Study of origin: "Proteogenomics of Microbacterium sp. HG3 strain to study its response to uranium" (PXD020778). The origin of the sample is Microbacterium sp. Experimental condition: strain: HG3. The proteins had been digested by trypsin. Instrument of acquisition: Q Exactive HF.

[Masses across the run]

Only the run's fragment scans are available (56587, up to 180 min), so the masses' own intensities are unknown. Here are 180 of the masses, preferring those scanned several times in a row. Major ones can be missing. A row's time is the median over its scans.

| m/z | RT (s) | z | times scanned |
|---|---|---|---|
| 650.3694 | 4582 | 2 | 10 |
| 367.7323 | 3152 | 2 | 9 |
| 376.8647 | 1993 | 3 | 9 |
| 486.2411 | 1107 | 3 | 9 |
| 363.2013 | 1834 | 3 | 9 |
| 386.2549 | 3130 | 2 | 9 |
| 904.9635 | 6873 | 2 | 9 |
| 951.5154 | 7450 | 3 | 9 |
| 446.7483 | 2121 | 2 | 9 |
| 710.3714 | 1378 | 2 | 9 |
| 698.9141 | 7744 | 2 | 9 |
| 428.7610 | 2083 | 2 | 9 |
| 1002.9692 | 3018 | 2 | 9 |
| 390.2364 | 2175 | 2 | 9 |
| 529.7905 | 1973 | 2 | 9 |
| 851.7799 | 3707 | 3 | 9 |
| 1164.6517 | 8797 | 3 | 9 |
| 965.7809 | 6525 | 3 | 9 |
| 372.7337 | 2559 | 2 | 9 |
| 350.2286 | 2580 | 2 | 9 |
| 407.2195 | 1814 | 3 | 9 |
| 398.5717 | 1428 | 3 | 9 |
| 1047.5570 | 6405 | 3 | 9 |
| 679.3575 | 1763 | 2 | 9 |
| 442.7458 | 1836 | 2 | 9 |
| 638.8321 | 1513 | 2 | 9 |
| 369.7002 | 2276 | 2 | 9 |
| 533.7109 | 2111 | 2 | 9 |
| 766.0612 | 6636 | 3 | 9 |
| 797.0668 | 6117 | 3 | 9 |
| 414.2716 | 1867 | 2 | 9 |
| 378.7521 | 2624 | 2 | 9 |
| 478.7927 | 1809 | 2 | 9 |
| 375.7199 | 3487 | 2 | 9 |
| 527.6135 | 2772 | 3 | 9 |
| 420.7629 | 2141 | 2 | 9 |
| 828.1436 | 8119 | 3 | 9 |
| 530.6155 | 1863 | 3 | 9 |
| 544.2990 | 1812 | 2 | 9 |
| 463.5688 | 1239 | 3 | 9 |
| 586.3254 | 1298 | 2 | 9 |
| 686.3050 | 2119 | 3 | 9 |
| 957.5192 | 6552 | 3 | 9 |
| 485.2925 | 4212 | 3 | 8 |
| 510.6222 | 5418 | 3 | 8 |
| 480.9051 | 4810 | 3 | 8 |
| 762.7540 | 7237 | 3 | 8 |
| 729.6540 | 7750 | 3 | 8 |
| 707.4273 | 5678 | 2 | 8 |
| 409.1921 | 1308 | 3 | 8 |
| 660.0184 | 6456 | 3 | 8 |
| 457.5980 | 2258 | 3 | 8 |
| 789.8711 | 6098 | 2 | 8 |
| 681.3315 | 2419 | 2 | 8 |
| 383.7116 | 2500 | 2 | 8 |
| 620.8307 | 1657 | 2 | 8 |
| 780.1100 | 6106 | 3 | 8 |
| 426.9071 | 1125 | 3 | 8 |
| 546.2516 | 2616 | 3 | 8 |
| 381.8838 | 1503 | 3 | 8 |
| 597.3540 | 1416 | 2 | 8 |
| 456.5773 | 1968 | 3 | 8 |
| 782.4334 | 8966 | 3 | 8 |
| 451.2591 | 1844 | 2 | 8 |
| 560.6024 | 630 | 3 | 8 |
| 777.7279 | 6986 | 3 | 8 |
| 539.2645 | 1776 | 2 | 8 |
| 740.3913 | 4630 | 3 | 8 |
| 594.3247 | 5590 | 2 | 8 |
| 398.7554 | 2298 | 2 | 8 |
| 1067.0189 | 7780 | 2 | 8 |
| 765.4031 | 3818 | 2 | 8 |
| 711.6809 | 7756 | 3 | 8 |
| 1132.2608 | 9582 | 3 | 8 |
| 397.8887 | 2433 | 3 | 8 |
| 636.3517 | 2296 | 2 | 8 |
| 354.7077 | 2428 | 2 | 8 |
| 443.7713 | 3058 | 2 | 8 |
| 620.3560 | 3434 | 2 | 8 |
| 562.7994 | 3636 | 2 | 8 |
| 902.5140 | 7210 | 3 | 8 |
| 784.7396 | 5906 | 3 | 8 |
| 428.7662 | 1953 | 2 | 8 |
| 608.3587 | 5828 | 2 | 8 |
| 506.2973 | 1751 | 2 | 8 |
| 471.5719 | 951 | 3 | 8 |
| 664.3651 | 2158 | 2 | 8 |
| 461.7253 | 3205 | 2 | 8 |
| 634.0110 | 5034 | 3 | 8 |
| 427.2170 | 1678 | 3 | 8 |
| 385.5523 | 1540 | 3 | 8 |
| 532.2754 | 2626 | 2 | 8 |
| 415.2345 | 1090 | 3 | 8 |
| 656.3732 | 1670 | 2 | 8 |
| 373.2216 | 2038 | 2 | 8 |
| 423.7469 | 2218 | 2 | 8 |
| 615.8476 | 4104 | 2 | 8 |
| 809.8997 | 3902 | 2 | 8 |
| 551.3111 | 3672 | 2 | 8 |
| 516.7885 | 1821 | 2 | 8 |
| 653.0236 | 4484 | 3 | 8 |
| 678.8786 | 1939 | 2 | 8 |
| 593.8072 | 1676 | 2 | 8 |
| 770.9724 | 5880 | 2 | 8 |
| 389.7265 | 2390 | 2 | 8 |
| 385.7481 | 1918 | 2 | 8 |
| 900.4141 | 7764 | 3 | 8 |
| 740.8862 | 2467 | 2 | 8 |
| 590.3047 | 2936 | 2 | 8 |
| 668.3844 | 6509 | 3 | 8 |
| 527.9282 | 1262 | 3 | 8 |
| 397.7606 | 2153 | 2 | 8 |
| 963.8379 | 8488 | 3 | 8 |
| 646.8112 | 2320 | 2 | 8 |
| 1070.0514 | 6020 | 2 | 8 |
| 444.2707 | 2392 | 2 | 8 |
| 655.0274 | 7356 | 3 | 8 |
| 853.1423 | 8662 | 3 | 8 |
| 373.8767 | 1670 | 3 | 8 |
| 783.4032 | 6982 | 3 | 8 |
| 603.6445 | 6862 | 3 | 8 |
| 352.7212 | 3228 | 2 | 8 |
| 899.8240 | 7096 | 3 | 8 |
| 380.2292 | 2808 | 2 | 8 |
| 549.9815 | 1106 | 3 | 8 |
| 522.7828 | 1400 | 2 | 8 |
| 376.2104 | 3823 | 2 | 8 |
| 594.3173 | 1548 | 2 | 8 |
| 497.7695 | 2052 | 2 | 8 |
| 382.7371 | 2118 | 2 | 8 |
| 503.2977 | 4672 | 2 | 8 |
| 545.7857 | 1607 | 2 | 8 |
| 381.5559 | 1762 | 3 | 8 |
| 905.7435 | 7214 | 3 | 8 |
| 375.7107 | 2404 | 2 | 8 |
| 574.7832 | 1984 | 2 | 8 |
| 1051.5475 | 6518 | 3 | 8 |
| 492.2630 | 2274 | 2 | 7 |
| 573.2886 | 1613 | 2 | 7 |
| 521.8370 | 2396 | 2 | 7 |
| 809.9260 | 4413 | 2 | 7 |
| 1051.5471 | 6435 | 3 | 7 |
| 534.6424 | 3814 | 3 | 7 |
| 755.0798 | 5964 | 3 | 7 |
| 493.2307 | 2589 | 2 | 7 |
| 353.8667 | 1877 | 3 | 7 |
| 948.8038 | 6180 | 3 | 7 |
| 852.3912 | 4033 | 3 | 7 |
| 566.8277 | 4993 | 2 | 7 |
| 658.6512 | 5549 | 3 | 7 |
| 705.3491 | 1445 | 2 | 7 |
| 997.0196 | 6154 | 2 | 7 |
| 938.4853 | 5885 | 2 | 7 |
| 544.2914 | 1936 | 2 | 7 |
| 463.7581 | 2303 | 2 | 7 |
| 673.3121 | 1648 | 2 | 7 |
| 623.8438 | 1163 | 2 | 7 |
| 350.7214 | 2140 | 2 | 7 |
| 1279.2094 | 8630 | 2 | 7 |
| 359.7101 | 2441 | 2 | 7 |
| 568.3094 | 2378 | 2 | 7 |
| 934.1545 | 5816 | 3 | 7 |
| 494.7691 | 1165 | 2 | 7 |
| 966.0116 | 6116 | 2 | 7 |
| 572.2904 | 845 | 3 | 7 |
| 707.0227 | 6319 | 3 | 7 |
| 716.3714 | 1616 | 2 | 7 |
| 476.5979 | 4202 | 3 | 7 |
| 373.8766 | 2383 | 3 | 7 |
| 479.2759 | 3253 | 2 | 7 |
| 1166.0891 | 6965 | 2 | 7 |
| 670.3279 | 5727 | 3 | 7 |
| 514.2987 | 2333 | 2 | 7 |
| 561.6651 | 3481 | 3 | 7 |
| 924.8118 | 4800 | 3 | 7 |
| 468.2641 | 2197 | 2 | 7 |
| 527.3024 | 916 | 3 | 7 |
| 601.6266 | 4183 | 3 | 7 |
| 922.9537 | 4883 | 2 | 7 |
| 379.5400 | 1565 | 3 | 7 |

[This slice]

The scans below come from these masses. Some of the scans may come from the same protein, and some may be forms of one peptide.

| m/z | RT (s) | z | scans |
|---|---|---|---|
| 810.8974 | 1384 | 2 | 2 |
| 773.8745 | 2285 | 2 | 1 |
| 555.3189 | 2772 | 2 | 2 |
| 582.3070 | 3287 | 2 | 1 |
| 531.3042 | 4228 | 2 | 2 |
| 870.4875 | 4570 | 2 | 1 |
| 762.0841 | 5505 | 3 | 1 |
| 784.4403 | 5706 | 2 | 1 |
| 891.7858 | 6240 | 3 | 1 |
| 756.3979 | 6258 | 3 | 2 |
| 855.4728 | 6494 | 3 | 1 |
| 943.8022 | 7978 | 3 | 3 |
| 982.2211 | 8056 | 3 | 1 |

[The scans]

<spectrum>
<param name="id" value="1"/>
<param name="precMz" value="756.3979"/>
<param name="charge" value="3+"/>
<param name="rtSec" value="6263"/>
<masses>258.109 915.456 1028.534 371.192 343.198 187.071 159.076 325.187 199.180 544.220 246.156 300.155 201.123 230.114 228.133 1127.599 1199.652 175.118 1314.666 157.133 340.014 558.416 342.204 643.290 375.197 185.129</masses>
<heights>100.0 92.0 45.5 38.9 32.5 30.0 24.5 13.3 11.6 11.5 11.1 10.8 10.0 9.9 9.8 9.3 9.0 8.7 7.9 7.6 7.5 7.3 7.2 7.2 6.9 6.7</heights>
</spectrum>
Peak assignments: 157.133 (int(AI-CO)), 159.076 (a2), 175.118 (y1), 185.129 (int(AI)), 187.071 (b2), 230.114 (a3), 246.156 (y2), 258.109 (b3), 300.155 (int(DAI)), 342.204 (int(ILD)), 343.198 (a4), 371.192 (b4), 375.197 (y3), 915.456 (y8), 1028.534 (y9), 1127.599 (y10)
Proposed peptides:
- ADAIILDLEDAVLPEAKDEAR - very likely, 90%

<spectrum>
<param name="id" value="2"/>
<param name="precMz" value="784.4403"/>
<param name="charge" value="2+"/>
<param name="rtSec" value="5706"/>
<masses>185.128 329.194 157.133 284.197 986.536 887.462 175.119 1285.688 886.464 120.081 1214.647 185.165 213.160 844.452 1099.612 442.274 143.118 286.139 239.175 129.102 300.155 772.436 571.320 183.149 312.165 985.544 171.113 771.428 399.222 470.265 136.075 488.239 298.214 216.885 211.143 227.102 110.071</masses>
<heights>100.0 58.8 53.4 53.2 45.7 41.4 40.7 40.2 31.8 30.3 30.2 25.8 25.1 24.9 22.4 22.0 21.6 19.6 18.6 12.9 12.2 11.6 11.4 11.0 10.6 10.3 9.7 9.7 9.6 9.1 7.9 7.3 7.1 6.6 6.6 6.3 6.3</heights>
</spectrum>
Peak assignments: 143.118 (int(VA-CO)), 157.133 (a2), 171.113 (int(VA)), 175.119 (y1), 183.149 (int(LP-CO)), 185.128 (b2), 185.165 (int(LV-CO)), 211.143 (int(LP)), 213.160 (int(LV)), 284.197 (b3), 286.139 (int(VAD)), 300.155 (int(ADL)), 312.165 (y3-NH3), 329.194 (y3), 399.222 (int(LVAD)), 442.274 (y4), 470.265 (b5), 571.320 (y5), 771.428 (y7), 886.464 (y8), 985.544 (y9)
Proposed peptides:
- ALVADLVDTVELPGR - near certain, 99%
From: Peptide deformylase (def_1, A0A4Y4B7N2, Microbacterium maritypicum)

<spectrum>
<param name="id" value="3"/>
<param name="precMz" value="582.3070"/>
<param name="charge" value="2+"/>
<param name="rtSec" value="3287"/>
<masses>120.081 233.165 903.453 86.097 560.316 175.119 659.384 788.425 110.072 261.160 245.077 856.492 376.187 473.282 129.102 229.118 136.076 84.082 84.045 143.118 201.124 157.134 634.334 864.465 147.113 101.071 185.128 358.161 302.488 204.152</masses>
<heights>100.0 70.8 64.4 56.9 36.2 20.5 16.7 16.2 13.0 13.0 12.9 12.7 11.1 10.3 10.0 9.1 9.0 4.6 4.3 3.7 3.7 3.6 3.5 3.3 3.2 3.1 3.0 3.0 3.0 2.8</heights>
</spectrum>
Peak assignments: 84.045 (imm E-H2O), 86.097 (imm L/I), 101.071 (imm Q), 120.081 (imm F), 175.119 (y1), 201.124 (int(LD-CO)), 229.118 (int(LD)), 233.165 (a2), 245.077 (int(DE)), 261.160 (b2), 358.161 (int(LDE)), 376.187 (b3), 473.282 (y4), 560.316 (y5), 659.384 (y6), 788.425 (y7), 903.453 (y8)
Proposed peptides:
- FLDEVSGQLR - near certain, 99%

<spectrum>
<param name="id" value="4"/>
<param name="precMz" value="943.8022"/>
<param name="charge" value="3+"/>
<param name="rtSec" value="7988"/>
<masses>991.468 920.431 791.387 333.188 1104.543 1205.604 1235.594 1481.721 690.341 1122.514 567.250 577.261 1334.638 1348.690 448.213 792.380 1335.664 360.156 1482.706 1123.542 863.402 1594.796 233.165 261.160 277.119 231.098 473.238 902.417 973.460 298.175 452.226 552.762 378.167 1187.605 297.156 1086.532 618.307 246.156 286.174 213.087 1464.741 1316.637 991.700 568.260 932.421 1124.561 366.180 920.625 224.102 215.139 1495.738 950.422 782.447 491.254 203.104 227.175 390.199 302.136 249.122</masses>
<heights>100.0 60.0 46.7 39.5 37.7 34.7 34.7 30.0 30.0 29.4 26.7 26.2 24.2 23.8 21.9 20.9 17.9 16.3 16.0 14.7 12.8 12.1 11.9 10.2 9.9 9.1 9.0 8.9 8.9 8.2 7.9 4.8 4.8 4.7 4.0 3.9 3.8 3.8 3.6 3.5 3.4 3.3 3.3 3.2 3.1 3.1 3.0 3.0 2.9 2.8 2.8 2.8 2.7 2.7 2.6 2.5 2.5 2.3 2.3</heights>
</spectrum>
Peak assignments: 203.104 (int(ET-CO)), 213.087 (int(DP)), 215.139 (int(TL)), 227.175 (int(IL)), 231.098 (int(ET)), 233.165 (int(LF-CO)), 246.156 (y2), 249.122 (int(FE-CO)), 261.160 (int(LF)), 277.119 (int(FE)), 286.174 (int(TAI)), 297.156 (int(PGAA)), 302.136 (int(AET)), 333.188 (y3), 360.156 (int(FET-H2O)), 366.180 (int(HLD)), 378.167 (int(FET)), 390.199 (int(LFE)), 448.213 (y4), 452.226 (b5), 552.762 (b13-H2O^2), 567.250 (b6), 577.261 (y5), 618.307 (b14^2), 690.341 (y6), 791.387 (y7), 863.402 (b10), 902.417 (y8-H2O), 920.431 (y8), 932.421 (b11-H2O), 950.422 (b11), 973.460 (y9-H2O), 991.468 (y9), 1086.532 (y10-H2O), 1104.543 (y10), 1122.514 (b13), 1123.542 (y22-NH3^2), 1187.605 (y11-H2O), 1205.604 (y11), 1235.594 (b14), 1316.637 (y12-H2O), 1334.638 (y12), 1348.690 (b15), 1481.721 (y13), 1495.738 (b16), 1594.796 (y14)
Proposed peptides:
- SGGHLDPGAASTAILFETLAETIEDSAR - near certain, 99%

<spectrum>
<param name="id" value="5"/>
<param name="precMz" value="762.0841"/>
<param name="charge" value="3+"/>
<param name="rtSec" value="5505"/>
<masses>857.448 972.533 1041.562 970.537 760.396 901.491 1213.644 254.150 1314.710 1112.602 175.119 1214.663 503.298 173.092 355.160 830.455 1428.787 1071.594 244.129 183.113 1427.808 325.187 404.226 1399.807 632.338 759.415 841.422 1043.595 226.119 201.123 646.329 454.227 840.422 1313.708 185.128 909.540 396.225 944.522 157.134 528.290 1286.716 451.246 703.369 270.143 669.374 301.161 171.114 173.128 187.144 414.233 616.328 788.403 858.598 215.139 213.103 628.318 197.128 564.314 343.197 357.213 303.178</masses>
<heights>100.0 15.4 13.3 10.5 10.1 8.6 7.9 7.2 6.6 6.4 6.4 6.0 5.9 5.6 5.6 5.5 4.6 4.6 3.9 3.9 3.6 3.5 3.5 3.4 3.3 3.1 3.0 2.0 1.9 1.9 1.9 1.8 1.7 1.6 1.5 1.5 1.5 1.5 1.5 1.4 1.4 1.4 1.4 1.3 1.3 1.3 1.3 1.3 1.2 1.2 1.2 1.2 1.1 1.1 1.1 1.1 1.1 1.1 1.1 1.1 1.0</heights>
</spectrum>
Peak assignments: 157.134 (int(LA-CO)), 171.114 (int(AV)), 173.092 (int(TA)), 173.128 (int(VT-CO)), 175.119 (y1), 183.113 (int(VT-H2O)), 185.128 (int(LA)), 187.144 (int(TL-CO)), 197.128 (int(TL-H2O)), 201.123 (int(VT)), 215.139 (int(TL)), 226.119 (int(PGA)), 244.129 (int(TAA)), 301.161 (b3), 303.178 (y3), 343.197 (int(AAVT)), 355.160 (int(PGAE)), 357.213 (int(TLAA)), 404.226 (y4), 451.246 (b9^2), 454.227 (int(PGAEV)), 503.298 (y5), 628.318 (b6-H2O), 632.338 (y6), 646.329 (b6), 703.369 (y7), 759.415 (b7), 760.396 (y8), 830.455 (b8), 840.422 (y9-NH3), 857.448 (y9), 901.491 (b9), 970.537 (y10), 972.533 (b10), 1041.562 (y11), 1043.595 (a11), 1071.594 (b11), 1112.602 (y12), 1213.644 (y13), 1286.716 (a14), 1314.710 (b14), 1399.807 (a15), 1427.808 (b15)
Proposed peptides:
- GRSPFTLAAAVTAALPGAEVTGAR - near certain, 99%
From: Aminoglycoside phosphotransferase domain-containing protein (PWF71_10900, A0AAJ5SK17, Microbacterium maritypicum)

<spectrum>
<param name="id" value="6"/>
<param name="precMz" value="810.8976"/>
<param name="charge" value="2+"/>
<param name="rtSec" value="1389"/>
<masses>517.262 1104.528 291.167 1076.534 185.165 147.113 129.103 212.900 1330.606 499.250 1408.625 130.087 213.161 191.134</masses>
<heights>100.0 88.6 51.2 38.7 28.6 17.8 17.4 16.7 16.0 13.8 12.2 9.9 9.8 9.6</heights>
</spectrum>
Peak assignments: 129.103 (y1-H2O), 130.087 (y1-NH3), 147.113 (y1), 185.165 (a2), 213.161 (b2), 291.167 (y3), 499.250 (y5-H2O), 517.262 (y5), 1076.534 (a10), 1104.528 (b10), 1330.606 (b12), 1408.625 (y13)
Proposed peptides:
- LVDDYRGEGVPEGSK - very likely, 90%

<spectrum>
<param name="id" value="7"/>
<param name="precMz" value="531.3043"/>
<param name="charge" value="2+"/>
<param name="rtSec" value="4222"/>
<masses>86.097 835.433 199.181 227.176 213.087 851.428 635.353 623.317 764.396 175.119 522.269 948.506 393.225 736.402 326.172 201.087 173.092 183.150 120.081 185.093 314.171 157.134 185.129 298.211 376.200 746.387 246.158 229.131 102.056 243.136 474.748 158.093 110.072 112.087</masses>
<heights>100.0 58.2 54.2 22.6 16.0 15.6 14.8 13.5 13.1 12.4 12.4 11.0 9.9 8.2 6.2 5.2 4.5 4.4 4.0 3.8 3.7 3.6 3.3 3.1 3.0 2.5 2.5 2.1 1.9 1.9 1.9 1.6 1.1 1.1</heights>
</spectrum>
Peak assignments: 86.097 (imm L/I), 102.056 (imm E), 112.087 (imm R-NH3), 120.081 (imm F), 157.134 (int(LA-CO)), 158.093 (y1-NH3), 173.092 (int(AE-CO)), 175.119 (y1), 185.129 (int(LA)), 199.181 (a2), 201.087 (int(AE)), 227.176 (b2), 229.131 (y2-NH3), 243.136 (int(EL)), 246.158 (y2), 298.211 (b3), 314.171 (int(LAE)), 376.200 (y3-NH3), 393.225 (y3), 522.269 (y4), 635.353 (y5), 746.387 (y6-H2O), 764.396 (y6), 835.433 (y7)
Proposed peptides:
- LLAELEFAR - near certain, 99%
From: Aminoglycoside phosphotransferase domain-containing protein (PWF71_10900, A0AAJ5SK17, Microbacterium maritypicum)

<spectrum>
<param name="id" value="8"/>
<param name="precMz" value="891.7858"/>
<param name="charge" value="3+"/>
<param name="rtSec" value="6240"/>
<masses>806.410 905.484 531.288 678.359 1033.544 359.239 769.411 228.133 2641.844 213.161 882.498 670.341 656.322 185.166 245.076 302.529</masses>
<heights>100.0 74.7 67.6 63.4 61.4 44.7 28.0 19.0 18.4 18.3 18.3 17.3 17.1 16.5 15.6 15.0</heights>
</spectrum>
Peak assignments: 185.166 (int(VI-CO)), 213.161 (int(VI)), 228.133 (int(QV)), 245.076 (int(ED)), 359.239 (y3), 531.288 (y5), 670.341 (b6), 678.359 (y6), 769.411 (b7), 806.410 (y7), 882.498 (b8), 905.484 (y8), 1033.544 (y9)
Proposed peptides:
- IAEDLQVITQEGDEVQVQFGDLAR - very likely, 90%

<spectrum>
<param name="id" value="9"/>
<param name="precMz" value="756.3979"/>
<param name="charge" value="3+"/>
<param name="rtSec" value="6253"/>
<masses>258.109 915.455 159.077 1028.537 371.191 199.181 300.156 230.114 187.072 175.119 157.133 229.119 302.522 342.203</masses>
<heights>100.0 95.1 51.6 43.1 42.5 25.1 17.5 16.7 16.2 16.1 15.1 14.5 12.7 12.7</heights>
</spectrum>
The same precursor as scan 1 and at about the same time. Recurring here: that scan's b2, b3, b4, y1, y8 and y9.
Peak assignments: 159.077 (a2), 175.119 (y1), 187.072 (b2), 229.119 (int(LD)), 230.114 (a3), 258.109 (b3), 300.156 (int(DAI)), 342.203 (int(ILD)), 371.191 (b4), 915.455 (y8), 1028.537 (y9)
Proposed peptides:
- ADAIILDLEDAVLPEAKDEAR - very likely, 90%

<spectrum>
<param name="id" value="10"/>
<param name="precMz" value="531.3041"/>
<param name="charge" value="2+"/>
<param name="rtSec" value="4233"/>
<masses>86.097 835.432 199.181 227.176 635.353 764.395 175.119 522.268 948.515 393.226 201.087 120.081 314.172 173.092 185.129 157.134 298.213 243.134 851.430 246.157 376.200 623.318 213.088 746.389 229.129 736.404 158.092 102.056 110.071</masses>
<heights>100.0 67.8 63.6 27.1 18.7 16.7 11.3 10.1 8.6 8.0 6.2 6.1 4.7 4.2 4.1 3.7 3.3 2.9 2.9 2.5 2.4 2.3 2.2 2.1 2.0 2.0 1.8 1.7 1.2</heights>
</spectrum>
Same precursor as scan 7 and at about the same time. Recurring here: that scan's b3, y1, y2, y3, y4, y5, y6 and y7.
Peak assignments: 86.097 (imm L/I), 102.056 (imm E), 120.081 (imm F), 157.134 (int(LA-CO)), 158.092 (y1-NH3), 173.092 (int(AE-CO)), 175.119 (y1), 185.129 (int(LA)), 199.181 (a2), 201.087 (int(AE)), 227.176 (b2), 229.129 (y2-NH3), 243.134 (int(EL)), 246.157 (y2), 298.213 (b3), 314.172 (int(LAE)), 376.200 (y3-NH3), 393.226 (y3), 522.268 (y4), 635.353 (y5), 746.389 (y6-H2O), 764.395 (y6), 835.432 (y7), 948.515 (y8)
Proposed peptides:
- LLAELEFAR - near certain, 99%
From: Aminoglycoside phosphotransferase domain-containing protein (PWF71_10900, A0AAJ5SK17, Microbacterium maritypicum)

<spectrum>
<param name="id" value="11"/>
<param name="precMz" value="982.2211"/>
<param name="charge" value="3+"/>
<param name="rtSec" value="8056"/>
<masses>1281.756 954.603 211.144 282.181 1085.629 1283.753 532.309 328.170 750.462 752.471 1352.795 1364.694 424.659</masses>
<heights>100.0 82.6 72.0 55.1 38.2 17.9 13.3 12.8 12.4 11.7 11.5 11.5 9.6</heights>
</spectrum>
Peak assignments: 211.144 (int(PL)), 282.181 (int(PLA)), 328.170 (int(PVM)), 532.309 (y5), 752.471 (b8), 954.603 (y9), 1085.629 (y10), 1281.756 (y12), 1352.795 (y13), 1364.694 (b14-H2O)
Proposed peptides:
- VNGLALLAVEDDATPLAPVMPVLIIQGSK - toss-up, 60%

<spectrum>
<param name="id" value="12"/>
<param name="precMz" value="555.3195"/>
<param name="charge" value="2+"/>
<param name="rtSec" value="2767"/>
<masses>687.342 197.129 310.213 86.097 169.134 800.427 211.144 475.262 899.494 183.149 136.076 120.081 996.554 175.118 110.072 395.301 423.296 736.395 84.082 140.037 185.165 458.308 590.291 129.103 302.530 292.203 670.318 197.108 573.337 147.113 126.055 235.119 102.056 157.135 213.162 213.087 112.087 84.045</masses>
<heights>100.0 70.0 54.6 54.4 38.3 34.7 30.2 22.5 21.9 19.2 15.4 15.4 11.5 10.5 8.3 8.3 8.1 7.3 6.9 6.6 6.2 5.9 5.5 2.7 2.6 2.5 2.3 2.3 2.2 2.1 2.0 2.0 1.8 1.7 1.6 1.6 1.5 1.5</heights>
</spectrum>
Peak assignments: 86.097 (imm L/I), 112.087 (imm R-NH3), 169.134 (int(PV-CO)), 175.118 (y1), 183.149 (a2), 185.165 (int(VL-CO)), 197.129 (int(PV)), 211.144 (b2), 213.087 (int(PD)), 213.162 (int(VL)), 292.203 (b3-H2O), 310.213 (b3), 395.301 (a4), 423.296 (b4), 475.262 (y5), 590.291 (y6), 670.318 (y7-NH3), 687.342 (y7), 800.427 (y8), 899.494 (y9), 996.554 (y10)
Proposed peptides:
- IPVLPDAAASR - near certain, 99%

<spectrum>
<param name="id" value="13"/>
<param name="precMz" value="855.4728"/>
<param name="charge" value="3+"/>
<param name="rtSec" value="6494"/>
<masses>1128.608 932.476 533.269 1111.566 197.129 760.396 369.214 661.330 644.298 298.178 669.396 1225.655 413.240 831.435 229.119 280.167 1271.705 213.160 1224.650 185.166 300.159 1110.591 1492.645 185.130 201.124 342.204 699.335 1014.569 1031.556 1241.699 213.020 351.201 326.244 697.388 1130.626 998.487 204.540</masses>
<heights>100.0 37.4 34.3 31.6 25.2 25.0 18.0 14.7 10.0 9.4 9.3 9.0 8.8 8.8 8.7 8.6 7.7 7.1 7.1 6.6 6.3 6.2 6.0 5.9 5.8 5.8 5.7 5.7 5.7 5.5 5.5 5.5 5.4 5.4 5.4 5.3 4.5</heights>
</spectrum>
Peak assignments: 185.130 (int(LA)), 185.166 (int(LV-CO)), 197.129 (int(PV)), 201.124 (a2), 213.160 (int(LV)), 229.119 (b2), 280.167 (int(PVT-H2O)), 298.178 (int(PVT)), 300.159 (int(DLA)), 326.244 (int(LVI)), 342.204 (b3), 369.214 (int(PVTA)), 413.240 (b4), 533.269 (y7), 644.298 (y8-NH3), 661.330 (y8), 760.396 (y9), 831.435 (y10), 932.476 (y11), 1031.556 (y12), 1110.591 (y13-H2O), 1111.566 (b11), 1128.608 (y13), 1224.650 (b12), 1225.655 (b12 13C), 1241.699 (y14)
Proposed peptides:
- IDLALGQVDDALVIPVTAVQGGAGSGK - near certain, 99%

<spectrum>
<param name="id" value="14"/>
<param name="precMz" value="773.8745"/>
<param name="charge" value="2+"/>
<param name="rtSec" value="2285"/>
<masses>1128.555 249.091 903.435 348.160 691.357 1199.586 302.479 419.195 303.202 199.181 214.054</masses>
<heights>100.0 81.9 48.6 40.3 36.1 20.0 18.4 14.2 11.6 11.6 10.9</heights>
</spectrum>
Peak assignments: 249.091 (b2), 348.160 (b3), 419.195 (b4), 691.357 (y7), 903.435 (y9), 1128.555 (y11), 1199.586 (y12)
Proposed peptides:
- TM[Oxidation]VAPQPDGLGMSAR - very likely, 90%

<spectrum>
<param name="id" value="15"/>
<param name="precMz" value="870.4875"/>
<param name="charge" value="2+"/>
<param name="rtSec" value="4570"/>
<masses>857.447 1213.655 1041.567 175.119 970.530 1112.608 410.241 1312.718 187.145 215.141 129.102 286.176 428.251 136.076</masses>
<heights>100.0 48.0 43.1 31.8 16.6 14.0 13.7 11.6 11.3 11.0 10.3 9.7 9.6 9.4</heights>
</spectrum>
Compared with scan 5, this peptide measures about 544.27 Da lighter. Shared peaks include that scan's y1, y9, y10, y11, y12 and y13. Shifted by that mass: that scan's b7 to 215.141 (b2 here), b8 to 286.176 (b3 here), b10 to 428.251 (b5 here).
Peak assignments: 175.119 (y1), 187.145 (a2), 215.141 (b2), 286.176 (b3), 410.241 (b5-H2O), 428.251 (b5), 857.447 (y9), 970.530 (y10), 1041.567 (y11), 1112.608 (y12), 1213.655 (y13), 1312.718 (y14)
Proposed peptides:
- TLAAAVTAALPGAEVTGAR - near certain, 99%
From: Aminoglycoside phosphotransferase domain-containing protein (PWF71_10900, A0AAJ5SK17, Microbacterium maritypicum)

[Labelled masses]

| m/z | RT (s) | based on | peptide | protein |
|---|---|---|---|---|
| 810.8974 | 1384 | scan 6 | LVDDYRGEGVPEGSK | - |
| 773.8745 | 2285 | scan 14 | TM[Oxidation]VAPQPDGLGMSAR | - |
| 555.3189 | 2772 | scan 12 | IPVLPDAAASR | - |
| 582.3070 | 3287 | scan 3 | FLDEVSGQLR | - |
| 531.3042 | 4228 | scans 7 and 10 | LLAELEFAR | Aminoglycoside phosphotransferase domain-containing protein (A0AAJ5SK17) |
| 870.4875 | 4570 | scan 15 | TLAAAVTAALPGAEVTGAR | Aminoglycoside phosphotransferase domain-containing protein (A0AAJ5SK17) |
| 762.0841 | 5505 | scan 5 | GRSPFTLAAAVTAALPGAEVTGAR | Aminoglycoside phosphotransferase domain-containing protein (A0AAJ5SK17) |
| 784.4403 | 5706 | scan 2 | ALVADLVDTVELPGR | Peptide deformylase (A0A4Y4B7N2) |
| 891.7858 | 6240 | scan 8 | IAEDLQVITQEGDEVQVQFGDLAR | - |
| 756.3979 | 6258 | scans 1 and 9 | ADAIILDLEDAVLPEAKDEAR | - |
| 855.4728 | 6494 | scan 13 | IDLALGQVDDALVIPVTAVQGGAGSGK | - |
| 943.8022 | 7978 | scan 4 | SGGHLDPGAASTAILFETLAETIEDSAR | - |
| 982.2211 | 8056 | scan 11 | VNGLALLAVEDDATPLAPVMPVLIIQGSK (uncertain) | - |

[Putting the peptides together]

- Scans 5, 7, 10 and 15: 3 peptides of Aminoglycoside phosphotransferase domain-containing protein (PWF71_10900, A0AAJ5SK17, Microbacterium maritypicum). These scans cover residues 2-25 and 268-276 of its 453 residues.